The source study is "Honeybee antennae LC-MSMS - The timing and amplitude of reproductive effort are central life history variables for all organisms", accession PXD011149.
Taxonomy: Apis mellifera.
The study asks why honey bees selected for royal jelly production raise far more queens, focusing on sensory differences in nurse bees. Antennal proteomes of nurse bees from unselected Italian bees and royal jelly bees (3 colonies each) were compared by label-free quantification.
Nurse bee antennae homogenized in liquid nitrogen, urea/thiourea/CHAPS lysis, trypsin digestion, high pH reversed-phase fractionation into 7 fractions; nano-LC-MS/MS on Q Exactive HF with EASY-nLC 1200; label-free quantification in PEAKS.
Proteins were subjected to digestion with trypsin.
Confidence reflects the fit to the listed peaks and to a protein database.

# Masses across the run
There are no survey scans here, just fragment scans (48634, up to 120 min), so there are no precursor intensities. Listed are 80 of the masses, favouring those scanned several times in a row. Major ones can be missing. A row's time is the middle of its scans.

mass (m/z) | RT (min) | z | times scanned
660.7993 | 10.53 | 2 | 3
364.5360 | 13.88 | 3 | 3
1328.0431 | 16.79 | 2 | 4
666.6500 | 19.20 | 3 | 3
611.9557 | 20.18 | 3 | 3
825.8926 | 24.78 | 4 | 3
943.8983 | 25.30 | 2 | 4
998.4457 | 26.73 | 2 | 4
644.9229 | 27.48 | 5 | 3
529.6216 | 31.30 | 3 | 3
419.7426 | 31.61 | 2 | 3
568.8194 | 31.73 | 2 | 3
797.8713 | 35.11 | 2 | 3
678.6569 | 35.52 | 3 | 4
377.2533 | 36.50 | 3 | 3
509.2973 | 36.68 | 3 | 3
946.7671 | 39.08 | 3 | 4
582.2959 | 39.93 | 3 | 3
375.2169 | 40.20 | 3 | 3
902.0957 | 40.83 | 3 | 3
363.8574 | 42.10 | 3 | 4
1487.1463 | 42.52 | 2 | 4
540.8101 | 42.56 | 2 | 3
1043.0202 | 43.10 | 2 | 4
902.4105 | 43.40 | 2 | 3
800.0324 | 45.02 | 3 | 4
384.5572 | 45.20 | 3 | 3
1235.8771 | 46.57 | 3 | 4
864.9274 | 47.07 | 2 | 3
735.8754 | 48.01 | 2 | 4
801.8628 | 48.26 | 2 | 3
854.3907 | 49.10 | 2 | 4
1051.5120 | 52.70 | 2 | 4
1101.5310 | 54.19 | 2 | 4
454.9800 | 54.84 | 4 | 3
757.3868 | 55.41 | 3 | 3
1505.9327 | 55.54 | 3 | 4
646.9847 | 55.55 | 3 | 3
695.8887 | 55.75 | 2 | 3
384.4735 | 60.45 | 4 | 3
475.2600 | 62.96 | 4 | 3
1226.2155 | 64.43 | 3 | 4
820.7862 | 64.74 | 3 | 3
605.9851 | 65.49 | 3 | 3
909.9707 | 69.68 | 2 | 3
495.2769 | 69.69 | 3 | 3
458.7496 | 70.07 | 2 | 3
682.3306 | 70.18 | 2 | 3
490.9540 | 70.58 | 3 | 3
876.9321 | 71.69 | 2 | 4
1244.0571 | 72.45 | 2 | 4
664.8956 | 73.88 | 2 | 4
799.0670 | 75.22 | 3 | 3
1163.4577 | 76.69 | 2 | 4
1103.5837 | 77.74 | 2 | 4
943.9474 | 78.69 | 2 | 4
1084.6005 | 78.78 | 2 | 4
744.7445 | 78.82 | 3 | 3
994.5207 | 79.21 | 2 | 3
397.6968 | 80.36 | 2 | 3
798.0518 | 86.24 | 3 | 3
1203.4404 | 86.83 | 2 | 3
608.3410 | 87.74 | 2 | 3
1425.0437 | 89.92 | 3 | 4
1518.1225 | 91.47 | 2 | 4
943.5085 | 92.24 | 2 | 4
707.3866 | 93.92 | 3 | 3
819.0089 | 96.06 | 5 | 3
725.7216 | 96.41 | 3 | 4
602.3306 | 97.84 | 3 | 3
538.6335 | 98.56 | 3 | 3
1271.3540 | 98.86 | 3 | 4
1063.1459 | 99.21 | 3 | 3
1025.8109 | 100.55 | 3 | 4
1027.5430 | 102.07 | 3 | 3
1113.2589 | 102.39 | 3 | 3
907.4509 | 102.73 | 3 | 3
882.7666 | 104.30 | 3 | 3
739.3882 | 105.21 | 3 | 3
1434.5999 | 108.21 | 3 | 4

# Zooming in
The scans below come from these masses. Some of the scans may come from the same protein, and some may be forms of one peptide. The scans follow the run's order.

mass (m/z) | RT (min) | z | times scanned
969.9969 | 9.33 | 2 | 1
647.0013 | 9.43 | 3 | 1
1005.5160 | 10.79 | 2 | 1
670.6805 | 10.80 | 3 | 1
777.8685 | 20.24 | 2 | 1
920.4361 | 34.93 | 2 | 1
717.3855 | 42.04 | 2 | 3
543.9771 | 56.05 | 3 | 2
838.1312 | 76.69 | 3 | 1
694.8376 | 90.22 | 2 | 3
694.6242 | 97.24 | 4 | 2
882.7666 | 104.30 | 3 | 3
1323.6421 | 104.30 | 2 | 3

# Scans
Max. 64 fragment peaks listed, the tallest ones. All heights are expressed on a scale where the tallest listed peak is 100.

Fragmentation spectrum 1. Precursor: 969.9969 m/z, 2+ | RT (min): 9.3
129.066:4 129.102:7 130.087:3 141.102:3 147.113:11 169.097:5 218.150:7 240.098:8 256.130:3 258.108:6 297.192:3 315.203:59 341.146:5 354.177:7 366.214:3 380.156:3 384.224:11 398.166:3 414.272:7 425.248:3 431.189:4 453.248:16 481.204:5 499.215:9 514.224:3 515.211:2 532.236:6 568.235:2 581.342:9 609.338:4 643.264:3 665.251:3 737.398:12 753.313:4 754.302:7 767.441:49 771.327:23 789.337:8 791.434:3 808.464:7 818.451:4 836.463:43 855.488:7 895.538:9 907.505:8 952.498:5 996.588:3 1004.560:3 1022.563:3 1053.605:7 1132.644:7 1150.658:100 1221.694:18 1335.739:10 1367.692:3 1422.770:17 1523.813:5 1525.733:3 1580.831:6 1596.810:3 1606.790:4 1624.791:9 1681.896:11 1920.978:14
Peak assignments: 1150.658 y12; 315.203 y3; 767.441 y8; 771.327 b8-H2O; 1221.694 y13; 1422.770 y15; 453.248 int. PGAQV; 1681.896 y18; 147.113 y1; 384.224 int. PGTK; 1335.739 y14; 895.538 y9; 499.215 b5-H2O; 1624.791 b17; 240.098 b2-H2O; 789.337 b8; 1053.605 y11; 414.272 y4; 218.150 y2; 354.177 int. PGAQ; 1132.644 y12-H2O; 129.102 y1-H2O; 1580.831 y17; 258.108 b2; 341.146 b3-H2O; 1523.813 y16; 169.097 int. AP; 1606.790 b17-H2O; 129.066 int. GA; 297.192 y3-H2O; 130.087 y1-NH3; 398.166 b4-H2O; 996.588 y10; 141.102 int. AP-CO; 256.130 int. PGT; 1525.733 b16
Putative IDs:
1. EQTGTSNAPGTKPGAQVPAK, very strong
Protein: V-type proton ATPase subunit H isoform X1 (409055, A0A7M7GF80)

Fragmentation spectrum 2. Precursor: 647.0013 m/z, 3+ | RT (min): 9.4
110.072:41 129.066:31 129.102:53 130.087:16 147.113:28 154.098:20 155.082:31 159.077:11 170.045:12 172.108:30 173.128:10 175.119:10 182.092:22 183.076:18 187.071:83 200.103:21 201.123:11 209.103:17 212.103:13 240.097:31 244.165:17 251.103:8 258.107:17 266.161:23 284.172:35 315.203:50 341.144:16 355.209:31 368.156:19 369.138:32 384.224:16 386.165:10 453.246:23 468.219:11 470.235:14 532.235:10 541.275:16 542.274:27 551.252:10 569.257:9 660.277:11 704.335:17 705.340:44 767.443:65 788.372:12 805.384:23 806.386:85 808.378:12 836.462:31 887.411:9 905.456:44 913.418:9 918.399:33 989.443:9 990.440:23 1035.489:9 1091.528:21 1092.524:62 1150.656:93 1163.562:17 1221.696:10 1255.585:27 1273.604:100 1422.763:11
The same neutral mass as scan 1, at another charge and at about the same time. Shared peaks include scan 1's b2, y1, y3, y8, y12, y13 and y15.
Peak assignments: 1150.656 y12; 767.443 y8; 129.102 y1-H2O; 315.203 y3; 240.097 b2-H2O; 147.113 y1; 453.246 int. PGAQV; 258.107 b2; 130.087 y1-NH3; 384.224 y8 2+; 341.144 b3-H2O; 201.123 y2-NH3; 1422.763 y15; 1221.696 y13
Putative IDs:
1. EQTGTSNAPGTKPGAQVPAK, strong
Protein: V-type proton ATPase subunit H isoform X1 (409055, A0A7M7GF80)

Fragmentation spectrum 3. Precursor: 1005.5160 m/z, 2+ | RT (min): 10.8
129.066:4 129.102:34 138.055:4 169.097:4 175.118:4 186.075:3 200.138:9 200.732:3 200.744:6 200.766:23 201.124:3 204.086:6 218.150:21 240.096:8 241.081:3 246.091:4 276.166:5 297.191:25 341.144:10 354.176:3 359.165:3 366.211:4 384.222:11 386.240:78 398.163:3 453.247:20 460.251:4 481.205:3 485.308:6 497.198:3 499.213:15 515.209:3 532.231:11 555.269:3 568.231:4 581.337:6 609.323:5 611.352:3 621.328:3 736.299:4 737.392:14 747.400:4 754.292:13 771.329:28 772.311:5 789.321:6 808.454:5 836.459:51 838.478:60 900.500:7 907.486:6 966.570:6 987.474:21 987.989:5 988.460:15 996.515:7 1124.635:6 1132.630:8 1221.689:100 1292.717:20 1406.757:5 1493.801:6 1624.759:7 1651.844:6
Relative to scan 2, this peptide measures about 71.04 Da heavier. Moved by the same mass: scan 2's y1 to 218.150 (y2 here), y3 to 386.240 (y4 here), y8 to 838.478 (y9 here), y12 to 1221.689 (y13 here), y13 to 1292.717 (y14 here).
Peak assignments: 1221.689 y13; 386.240 y4; 838.478 y9; 771.329 b8-H2O; 297.191 int. PAK; 218.150 y2; 1292.717 y14; 453.247 int. PGAQV; 499.213 b5-H2O; 384.222 int. PGTK; 341.144 b3-H2O; 200.138 y2-H2O; 240.096 b2-H2O; 996.515 parent-H2O 2+; 966.570 y10; 1493.801 y16; 485.308 y5; 1124.635 y12; 1651.844 y18; 772.311 b8-NH3; 1406.757 y15; 129.066 int. GA; 169.097 int. AP; 747.400 y16 2+; 611.352 y13 2+; 201.124 y2-NH3; 241.081 b2-NH3; 354.176 int. PGAQ; 398.163 b4-H2O
Putative IDs:
1. EQTGTSNAPGTKPGAQVPAKA, very strong
Protein: V-type proton ATPase subunit H isoform X1 (409055, A0A7M7GF80)

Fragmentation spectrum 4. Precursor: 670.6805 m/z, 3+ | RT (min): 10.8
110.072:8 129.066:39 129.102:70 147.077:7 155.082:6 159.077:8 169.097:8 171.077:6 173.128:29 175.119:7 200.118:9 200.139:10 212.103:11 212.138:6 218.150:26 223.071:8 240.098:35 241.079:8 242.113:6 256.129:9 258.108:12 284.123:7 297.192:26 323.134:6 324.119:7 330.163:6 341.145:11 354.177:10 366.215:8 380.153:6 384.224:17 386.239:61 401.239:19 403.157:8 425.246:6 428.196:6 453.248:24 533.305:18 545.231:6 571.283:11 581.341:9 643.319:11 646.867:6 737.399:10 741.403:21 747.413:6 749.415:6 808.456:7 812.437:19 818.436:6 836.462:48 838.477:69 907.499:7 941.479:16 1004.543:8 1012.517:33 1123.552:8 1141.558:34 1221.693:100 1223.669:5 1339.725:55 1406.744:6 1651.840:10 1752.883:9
The same neutral mass as scan 3, in a different charge state and at about the same time. Recurring here: that scan's y2, y4, y9, y13 and y16 2+.
Peak assignments: 1221.693 y13; 838.477 y9; 386.239 y4; 240.098 b2-H2O; 218.150 y2; 297.192 int. PAK; 453.248 int. PGAQV; 384.224 int. PGTK; 258.108 b2; 341.145 b3-H2O; 354.177 int. PGAQ; 200.139 y2-H2O; 256.129 int. PGT; 241.079 b2-NH3; 646.867 y14 2+; 747.413 y16 2+
Putative IDs:
1. EQTGTSNAPGTKPGAQVPAKA, strong
Protein: V-type proton ATPase subunit H isoform X1 (409055, A0A7M7GF80)

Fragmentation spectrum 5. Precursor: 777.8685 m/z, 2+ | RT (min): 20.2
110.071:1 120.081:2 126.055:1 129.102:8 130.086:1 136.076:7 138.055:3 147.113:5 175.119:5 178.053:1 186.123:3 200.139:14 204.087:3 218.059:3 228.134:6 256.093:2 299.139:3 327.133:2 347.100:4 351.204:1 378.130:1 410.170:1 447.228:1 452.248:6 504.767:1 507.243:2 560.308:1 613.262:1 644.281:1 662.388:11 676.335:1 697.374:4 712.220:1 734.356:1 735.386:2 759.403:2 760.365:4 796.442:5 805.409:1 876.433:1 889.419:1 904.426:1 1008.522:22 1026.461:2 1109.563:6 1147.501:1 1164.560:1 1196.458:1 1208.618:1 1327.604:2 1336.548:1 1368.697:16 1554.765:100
Peak assignments: 1008.522 y9; 1109.563 y10; 175.119 y1; 796.442 y7; 347.100 b3; 697.374 y6; 218.059 b2; 1208.618 y11; 110.071 Imm-H; 560.308 y5; 447.228 y4; 504.767 y9 2+; 644.281 b6
Putative IDs:
1. GC(cam)EVTPDVHLSQGR, very strong
Protein: Unc-112-related protein (408836, A0A7M7TET9)

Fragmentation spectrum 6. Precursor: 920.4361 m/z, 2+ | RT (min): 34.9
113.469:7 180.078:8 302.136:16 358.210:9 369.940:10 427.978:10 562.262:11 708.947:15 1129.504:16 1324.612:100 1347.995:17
Peak assignments: no ion series assigned
Putative IDs: not identified

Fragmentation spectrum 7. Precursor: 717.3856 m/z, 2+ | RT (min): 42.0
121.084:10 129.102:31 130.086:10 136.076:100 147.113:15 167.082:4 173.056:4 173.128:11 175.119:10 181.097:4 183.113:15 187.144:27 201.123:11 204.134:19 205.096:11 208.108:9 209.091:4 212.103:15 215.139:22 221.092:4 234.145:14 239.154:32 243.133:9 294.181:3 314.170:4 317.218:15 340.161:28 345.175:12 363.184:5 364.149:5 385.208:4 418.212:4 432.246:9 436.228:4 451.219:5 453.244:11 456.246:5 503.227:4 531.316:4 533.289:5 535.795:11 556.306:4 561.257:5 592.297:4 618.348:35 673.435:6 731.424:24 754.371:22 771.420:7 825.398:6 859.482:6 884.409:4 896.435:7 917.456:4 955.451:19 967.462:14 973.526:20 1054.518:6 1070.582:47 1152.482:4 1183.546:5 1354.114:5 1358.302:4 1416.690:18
Peak assignments: 136.076 Imm-Y; 1070.582 y10; 618.348 y6; 129.102 y1-H2O; 340.161 int. PNQ; 731.424 y7; 973.526 y9; 204.134 y2; 147.113 y1; 183.113 b2-H2O; 317.218 y3; 212.103 int. PN; 453.244 int. PNQI; 201.123 b2; 535.795 y10 2+; 173.128 a2; 130.086 y1-NH3; 432.246 y4; 859.482 y8; 531.316 y5; 385.208 int. VDIG; 503.227 int. YPNQ
Putative IDs:
1. VTYPNQISVDIGK, very strong
Protein: Protein D2 isoform X1 (408516, A0A7M7IWK8)
Probably co-isolated: QPLEAAYEAVESK, 2+, precursor 717.86. Ions: 234.145 y2; 363.184 y3; 533.289 y5; 825.398 y7; 896.435 y8

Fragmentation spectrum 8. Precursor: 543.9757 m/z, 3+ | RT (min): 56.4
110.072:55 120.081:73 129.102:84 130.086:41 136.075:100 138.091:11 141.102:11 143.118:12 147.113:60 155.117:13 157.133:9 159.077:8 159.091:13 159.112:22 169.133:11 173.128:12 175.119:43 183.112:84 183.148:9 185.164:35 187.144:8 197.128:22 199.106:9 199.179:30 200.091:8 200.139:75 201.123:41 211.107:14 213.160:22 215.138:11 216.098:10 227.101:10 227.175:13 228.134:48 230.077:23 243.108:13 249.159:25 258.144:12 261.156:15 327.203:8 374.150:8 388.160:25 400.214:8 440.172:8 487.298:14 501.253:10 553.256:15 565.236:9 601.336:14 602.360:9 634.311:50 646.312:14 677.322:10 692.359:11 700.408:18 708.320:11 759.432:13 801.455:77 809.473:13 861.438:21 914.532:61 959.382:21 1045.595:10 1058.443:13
Peak assignments: no ion series assigned
Putative IDs: unidentified

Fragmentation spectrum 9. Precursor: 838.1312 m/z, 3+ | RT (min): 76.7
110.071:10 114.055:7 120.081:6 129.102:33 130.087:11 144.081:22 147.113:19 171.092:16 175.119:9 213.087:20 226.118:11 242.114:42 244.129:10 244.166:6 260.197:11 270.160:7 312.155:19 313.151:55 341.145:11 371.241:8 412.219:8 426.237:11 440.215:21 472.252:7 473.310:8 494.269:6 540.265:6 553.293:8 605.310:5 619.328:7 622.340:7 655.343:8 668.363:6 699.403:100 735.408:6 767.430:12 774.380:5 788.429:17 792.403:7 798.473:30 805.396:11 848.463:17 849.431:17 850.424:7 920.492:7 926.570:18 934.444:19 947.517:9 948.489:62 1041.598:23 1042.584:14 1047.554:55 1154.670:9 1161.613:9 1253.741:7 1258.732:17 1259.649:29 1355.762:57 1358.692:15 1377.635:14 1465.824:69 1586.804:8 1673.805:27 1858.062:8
Peak assignments: 699.403 y6; 1465.824 y13; 948.489 b9; 1047.554 b10; 313.151 b3; 242.114 b2; 129.102 y1-H2O; 798.473 y7; 1259.649 b12; 1041.598 y9; 440.215 int. VPEN; 213.087 int. PD; 147.113 y1; 312.155 int. VPD; 926.570 y8; 849.431 b8; 1358.692 b13; 130.087 y1-NH3; 341.145 int. PEN; 426.237 b4; 260.197 y2; 110.071 Imm-H; 244.129 int. DK; 947.517 b18-NH3 2+; 1154.670 y10; 655.343 b6; 473.310 y4; 1586.804 b15; 1858.062 y17; 114.055 b1; 1253.741 y11; 920.492 a9; 792.403 b7; 540.265 int. PDVID; 668.363 int. PDVIDK; 774.380 b7-H2O
Putative IDs:
1. (ac)-AQALQTHGVVPDVIDKVPENVLK, very strong
Protein: Protein D2 isoform X1 (408516, A0A7M7IWK8)

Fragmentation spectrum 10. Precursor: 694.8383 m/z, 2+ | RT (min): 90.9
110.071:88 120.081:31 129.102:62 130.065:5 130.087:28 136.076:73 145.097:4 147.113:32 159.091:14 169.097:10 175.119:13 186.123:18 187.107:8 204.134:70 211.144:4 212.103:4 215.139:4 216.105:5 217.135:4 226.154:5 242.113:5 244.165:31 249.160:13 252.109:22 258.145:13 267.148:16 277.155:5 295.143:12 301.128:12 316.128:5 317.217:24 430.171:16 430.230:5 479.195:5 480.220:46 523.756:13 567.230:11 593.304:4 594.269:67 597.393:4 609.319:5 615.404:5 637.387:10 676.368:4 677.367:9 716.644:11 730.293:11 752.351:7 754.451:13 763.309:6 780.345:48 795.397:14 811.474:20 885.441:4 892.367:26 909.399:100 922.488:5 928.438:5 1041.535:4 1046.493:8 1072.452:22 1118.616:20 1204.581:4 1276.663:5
Peak assignments: no ion series assigned
Putative IDs: none found

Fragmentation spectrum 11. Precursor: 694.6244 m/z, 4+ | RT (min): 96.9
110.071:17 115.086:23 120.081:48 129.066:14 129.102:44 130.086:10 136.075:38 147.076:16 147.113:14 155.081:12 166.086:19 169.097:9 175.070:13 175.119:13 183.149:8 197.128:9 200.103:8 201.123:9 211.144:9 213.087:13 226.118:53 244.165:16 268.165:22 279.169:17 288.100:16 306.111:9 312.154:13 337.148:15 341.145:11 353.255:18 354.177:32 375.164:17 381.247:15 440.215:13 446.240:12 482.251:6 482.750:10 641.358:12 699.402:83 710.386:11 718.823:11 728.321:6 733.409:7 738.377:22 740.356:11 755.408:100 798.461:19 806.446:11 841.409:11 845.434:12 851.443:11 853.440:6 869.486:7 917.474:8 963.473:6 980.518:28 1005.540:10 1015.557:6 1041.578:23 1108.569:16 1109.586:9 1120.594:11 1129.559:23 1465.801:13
Compared with scan 9, this peptide measures about 263.10 Da heavier. Recurring here: that scan's y1, y6, y7, y9 and y13.
Peak assignments: 699.402 y6; 129.102 y1-H2O; 980.518 b19-H2O 2+; 1041.578 y9; 798.461 y7; 110.071 Imm-H; 288.100 b3-H2O; 147.076 a2; 147.113 y1; 175.070 b2; 312.154 int. VPD; 1465.801 y13; 341.145 int. PEN; 130.086 y1-NH3; 306.111 b3; 733.409 y13 2+
Putative IDs:
1. SSMAQALQTHGVVPDVIDKVPENVLK, strong
Protein: Protein D2 isoform X1 (408516, A0A7M7IWK8)

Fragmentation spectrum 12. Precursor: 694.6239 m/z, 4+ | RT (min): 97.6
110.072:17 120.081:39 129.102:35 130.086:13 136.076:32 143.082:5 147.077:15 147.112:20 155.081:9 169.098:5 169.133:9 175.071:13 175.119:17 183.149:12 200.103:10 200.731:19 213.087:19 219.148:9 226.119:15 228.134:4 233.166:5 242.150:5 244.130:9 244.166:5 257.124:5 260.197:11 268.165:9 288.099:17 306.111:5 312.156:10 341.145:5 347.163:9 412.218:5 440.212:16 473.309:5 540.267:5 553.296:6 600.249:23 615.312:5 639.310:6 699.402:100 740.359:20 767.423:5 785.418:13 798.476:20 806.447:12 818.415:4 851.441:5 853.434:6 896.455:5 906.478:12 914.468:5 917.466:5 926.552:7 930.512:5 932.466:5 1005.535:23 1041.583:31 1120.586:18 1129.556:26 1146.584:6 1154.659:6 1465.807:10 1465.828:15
The same precursor as scan 11. Recurring here: that scan's b2, b3, y1, y6, y7, y9 and y13.
Peak assignments: 699.402 y6; 129.102 y1-H2O; 1041.583 y9; 798.476 y7; 147.112 y1; 110.072 Imm-H; 288.099 b3-H2O; 440.212 int. VPEN; 1465.828 y13; 147.077 a2; 175.071 b2; 130.086 y1-NH3; 260.197 y2; 312.156 int. VPD; 926.552 y8; 1154.659 y10; 553.296 int. PENVL; 473.309 y4; 306.111 b3; 540.267 int. PDVID; 341.145 int. PEN
Putative IDs:
1. SSMAQALQTHGVVPDVIDKVPENVLK, strong
Protein: Protein D2 isoform X1 (408516, A0A7M7IWK8)

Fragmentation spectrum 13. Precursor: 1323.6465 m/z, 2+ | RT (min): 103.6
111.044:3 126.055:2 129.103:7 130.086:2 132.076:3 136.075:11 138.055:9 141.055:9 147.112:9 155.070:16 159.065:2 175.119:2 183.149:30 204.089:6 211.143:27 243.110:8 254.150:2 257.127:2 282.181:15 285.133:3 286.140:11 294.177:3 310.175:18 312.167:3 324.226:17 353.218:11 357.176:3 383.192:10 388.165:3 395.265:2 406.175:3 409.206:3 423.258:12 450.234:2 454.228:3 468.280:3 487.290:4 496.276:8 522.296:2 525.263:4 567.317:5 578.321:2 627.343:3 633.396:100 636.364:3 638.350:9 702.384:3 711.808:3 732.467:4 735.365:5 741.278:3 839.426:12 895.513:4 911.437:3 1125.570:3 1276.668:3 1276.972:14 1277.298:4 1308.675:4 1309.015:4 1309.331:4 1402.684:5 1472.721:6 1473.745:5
Peak assignments: 633.396 y5; 183.149 int. PI-CO; 211.143 int. PI; 310.175 y2; 324.226 int. PLL; 282.181 int. PIA; 423.258 y3; 353.218 int. PIAA; 286.140 b3; 136.075 Imm-Y; 383.192 b4; 147.112 y1; 638.350 b7; 496.276 b5; 129.103 y1-H2O; 1472.721 y12; 735.365 b8-NH3; 567.317 b6; 487.290 int. PLLY; 732.467 y6; 895.513 y7; 468.280 a5; 1125.570 y9; 388.165 int. AANM; 130.086 y1-NH3
Putative IDs:
1. LGDPIAANMYQAEFDDYVPLLYK, very strong
Protein: Protein D2 isoform X1 (408516, A0A7M7IWK8)

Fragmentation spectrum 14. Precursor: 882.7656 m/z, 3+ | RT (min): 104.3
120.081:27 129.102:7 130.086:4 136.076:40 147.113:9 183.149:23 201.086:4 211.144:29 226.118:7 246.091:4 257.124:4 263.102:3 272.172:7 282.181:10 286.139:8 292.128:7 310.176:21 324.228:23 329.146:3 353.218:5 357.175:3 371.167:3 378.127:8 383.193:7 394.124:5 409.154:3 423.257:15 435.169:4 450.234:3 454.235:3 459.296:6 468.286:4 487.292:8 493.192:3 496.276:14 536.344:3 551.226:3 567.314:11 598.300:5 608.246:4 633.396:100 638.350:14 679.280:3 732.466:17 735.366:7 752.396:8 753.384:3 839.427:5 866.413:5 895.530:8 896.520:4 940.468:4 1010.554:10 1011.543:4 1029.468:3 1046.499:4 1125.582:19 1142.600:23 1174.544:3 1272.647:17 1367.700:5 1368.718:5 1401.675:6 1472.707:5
The same neutral mass as scan 13, in a different charge state. Recurring here: scan 13's b7, y1, y2, y3, y5, y6, y7 and y9.
Peak assignments: 633.396 y5; 136.076 Imm-Y; 211.144 int. PI; 120.081 Imm-F; 324.228 int. PLL; 183.149 int. PI-CO; 310.176 y2; 1125.582 y9; 732.466 y6; 1272.647 y10; 423.257 y3; 638.350 b7; 496.276 b5; 567.314 b6; 282.181 int. PIA; 1010.554 y8; 147.113 y1; 286.139 b3; 487.292 int. PLLY; 752.396 b8; 378.127 int. FDD; 895.530 y7; 292.128 int. YQ; 129.102 y1-H2O; 383.193 b4; 735.366 b8-NH3; 353.218 int. PIAA; 598.300 int. PIAANM; 394.124 int. DDY; 866.413 b9-NH3; 1046.499 b10; 201.086 int. AE; 130.086 y1-NH3; 257.124 int. AAN; 246.091 int. NM; 536.344 y4; 493.192 int. DDYV; 329.146 int. QAE; 1029.468 b10-NH3; 409.154 int. NMY; 263.102 int. FD; 1174.544 b11
Putative IDs:
1. LGDPIAANMYQAEFDDYVPLLYK, very strong
Protein: Protein D2 isoform X1 (408516, A0A7M7IWK8)

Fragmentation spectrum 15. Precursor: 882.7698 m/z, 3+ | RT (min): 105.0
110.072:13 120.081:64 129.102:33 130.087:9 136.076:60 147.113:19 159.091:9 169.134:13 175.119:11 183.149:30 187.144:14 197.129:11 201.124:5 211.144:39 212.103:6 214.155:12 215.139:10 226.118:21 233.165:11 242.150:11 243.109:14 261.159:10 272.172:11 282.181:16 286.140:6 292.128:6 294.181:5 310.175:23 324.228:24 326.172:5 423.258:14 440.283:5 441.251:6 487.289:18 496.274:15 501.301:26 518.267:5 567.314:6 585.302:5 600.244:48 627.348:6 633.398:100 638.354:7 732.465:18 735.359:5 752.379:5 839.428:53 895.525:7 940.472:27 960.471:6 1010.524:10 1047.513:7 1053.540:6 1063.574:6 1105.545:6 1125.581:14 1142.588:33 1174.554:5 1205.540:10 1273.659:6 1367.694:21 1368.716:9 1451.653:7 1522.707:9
The same neutral mass as scan 13, in a different charge state. Recurring here: scan 13's b7, y1, y2, y3, y5, y6, y7 and y9.
Peak assignments: 633.398 y5; 120.081 Imm-F; 136.076 Imm-Y; 129.102 y1-H2O; 324.228 int. PLL; 310.175 y2; 147.113 y1; 487.289 int. PLLY; 732.465 y6; 282.181 int. PIA; 496.274 b5; 1125.581 y9; 423.258 y3; 130.087 y1-NH3; 638.354 b7; 895.525 y7; 567.314 b6; 286.140 b3; 735.359 b8-NH3; 326.172 int. DPI; 1174.554 b11
Putative IDs:
1. LGDPIAANMYQAEFDDYVPLLYK, strong
Protein: Protein D2 isoform X1 (408516, A0A7M7IWK8)

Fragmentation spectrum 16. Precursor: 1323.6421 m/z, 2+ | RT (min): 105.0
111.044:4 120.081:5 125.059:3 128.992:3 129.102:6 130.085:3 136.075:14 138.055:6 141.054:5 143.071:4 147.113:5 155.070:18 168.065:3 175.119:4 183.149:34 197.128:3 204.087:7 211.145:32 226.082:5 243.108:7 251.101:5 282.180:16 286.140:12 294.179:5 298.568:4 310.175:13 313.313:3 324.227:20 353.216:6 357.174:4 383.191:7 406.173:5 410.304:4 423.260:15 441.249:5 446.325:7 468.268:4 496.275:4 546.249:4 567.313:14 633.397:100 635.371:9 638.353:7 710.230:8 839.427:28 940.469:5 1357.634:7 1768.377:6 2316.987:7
The same neutral mass as scan 14, at another charge. Shared peaks include scan 14's b4, b5, b6, b7, y1, y2, y3 and y5.
Peak assignments: 633.397 y5; 183.149 int. PI-CO; 211.145 int. PI; 324.227 int. PLL; 282.180 int. PIA; 423.260 y3; 567.313 b6; 136.075 Imm-Y; 310.175 y2; 286.140 b3; 638.353 b7; 383.191 b4; 129.102 y1-H2O; 353.216 int. PIAA; 147.113 y1; 120.081 Imm-F; 496.275 b5; 130.085 y1-NH3; 197.128 int. VP
Putative IDs:
1. LGDPIAANMYQAEFDDYVPLLYK, strong
Protein: Protein D2 isoform X1 (408516, A0A7M7IWK8)

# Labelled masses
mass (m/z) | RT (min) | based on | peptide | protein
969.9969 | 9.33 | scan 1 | EQTGTSNAPGTKPGAQVPAK | V-type proton ATPase subunit H isoform X1 (A0A7M7GF80)
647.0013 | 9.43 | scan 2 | EQTGTSNAPGTKPGAQVPAK | V-type proton ATPase subunit H isoform X1 (A0A7M7GF80)
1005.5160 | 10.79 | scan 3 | EQTGTSNAPGTKPGAQVPAKA | V-type proton ATPase subunit H isoform X1 (A0A7M7GF80)
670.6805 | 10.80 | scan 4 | EQTGTSNAPGTKPGAQVPAKA | V-type proton ATPase subunit H isoform X1 (A0A7M7GF80)
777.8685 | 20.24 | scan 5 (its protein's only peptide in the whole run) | GC(cam)EVTPDVHLSQGR | Unc-112-related protein (A0A7M7TET9) (rests on one peptide)
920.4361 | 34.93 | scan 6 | no label | -
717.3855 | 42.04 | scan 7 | VTYPNQISVDIGK | Protein D2 isoform X1 (A0A7M7IWK8)
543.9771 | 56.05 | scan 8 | no label | -
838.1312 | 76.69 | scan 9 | (ac)-AQALQTHGVVPDVIDKVPENVLK | Protein D2 isoform X1 (A0A7M7IWK8)
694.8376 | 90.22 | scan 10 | no label | -
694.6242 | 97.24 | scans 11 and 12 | SSMAQALQTHGVVPDVIDKVPENVLK | Protein D2 isoform X1 (A0A7M7IWK8)
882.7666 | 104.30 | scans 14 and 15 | LGDPIAANMYQAEFDDYVPLLYK | Protein D2 isoform X1 (A0A7M7IWK8)
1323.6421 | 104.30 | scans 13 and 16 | LGDPIAANMYQAEFDDYVPLLYK | Protein D2 isoform X1 (A0A7M7IWK8)

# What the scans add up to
- Scans 1, 2, 3 and 4: 2 peptides of V-type proton ATPase subunit H isoform X1 (409055, A0A7M7GF80). These scans cover residues 496-516 of its 516 residues.
- Scans 7, 9, 11, 12, 13, 14, 15 and 16: 4 peptides of Protein D2 isoform X1 (408516, A0A7M7IWK8). These scans cover residues 30-68 and 187-209 of its 213 residues.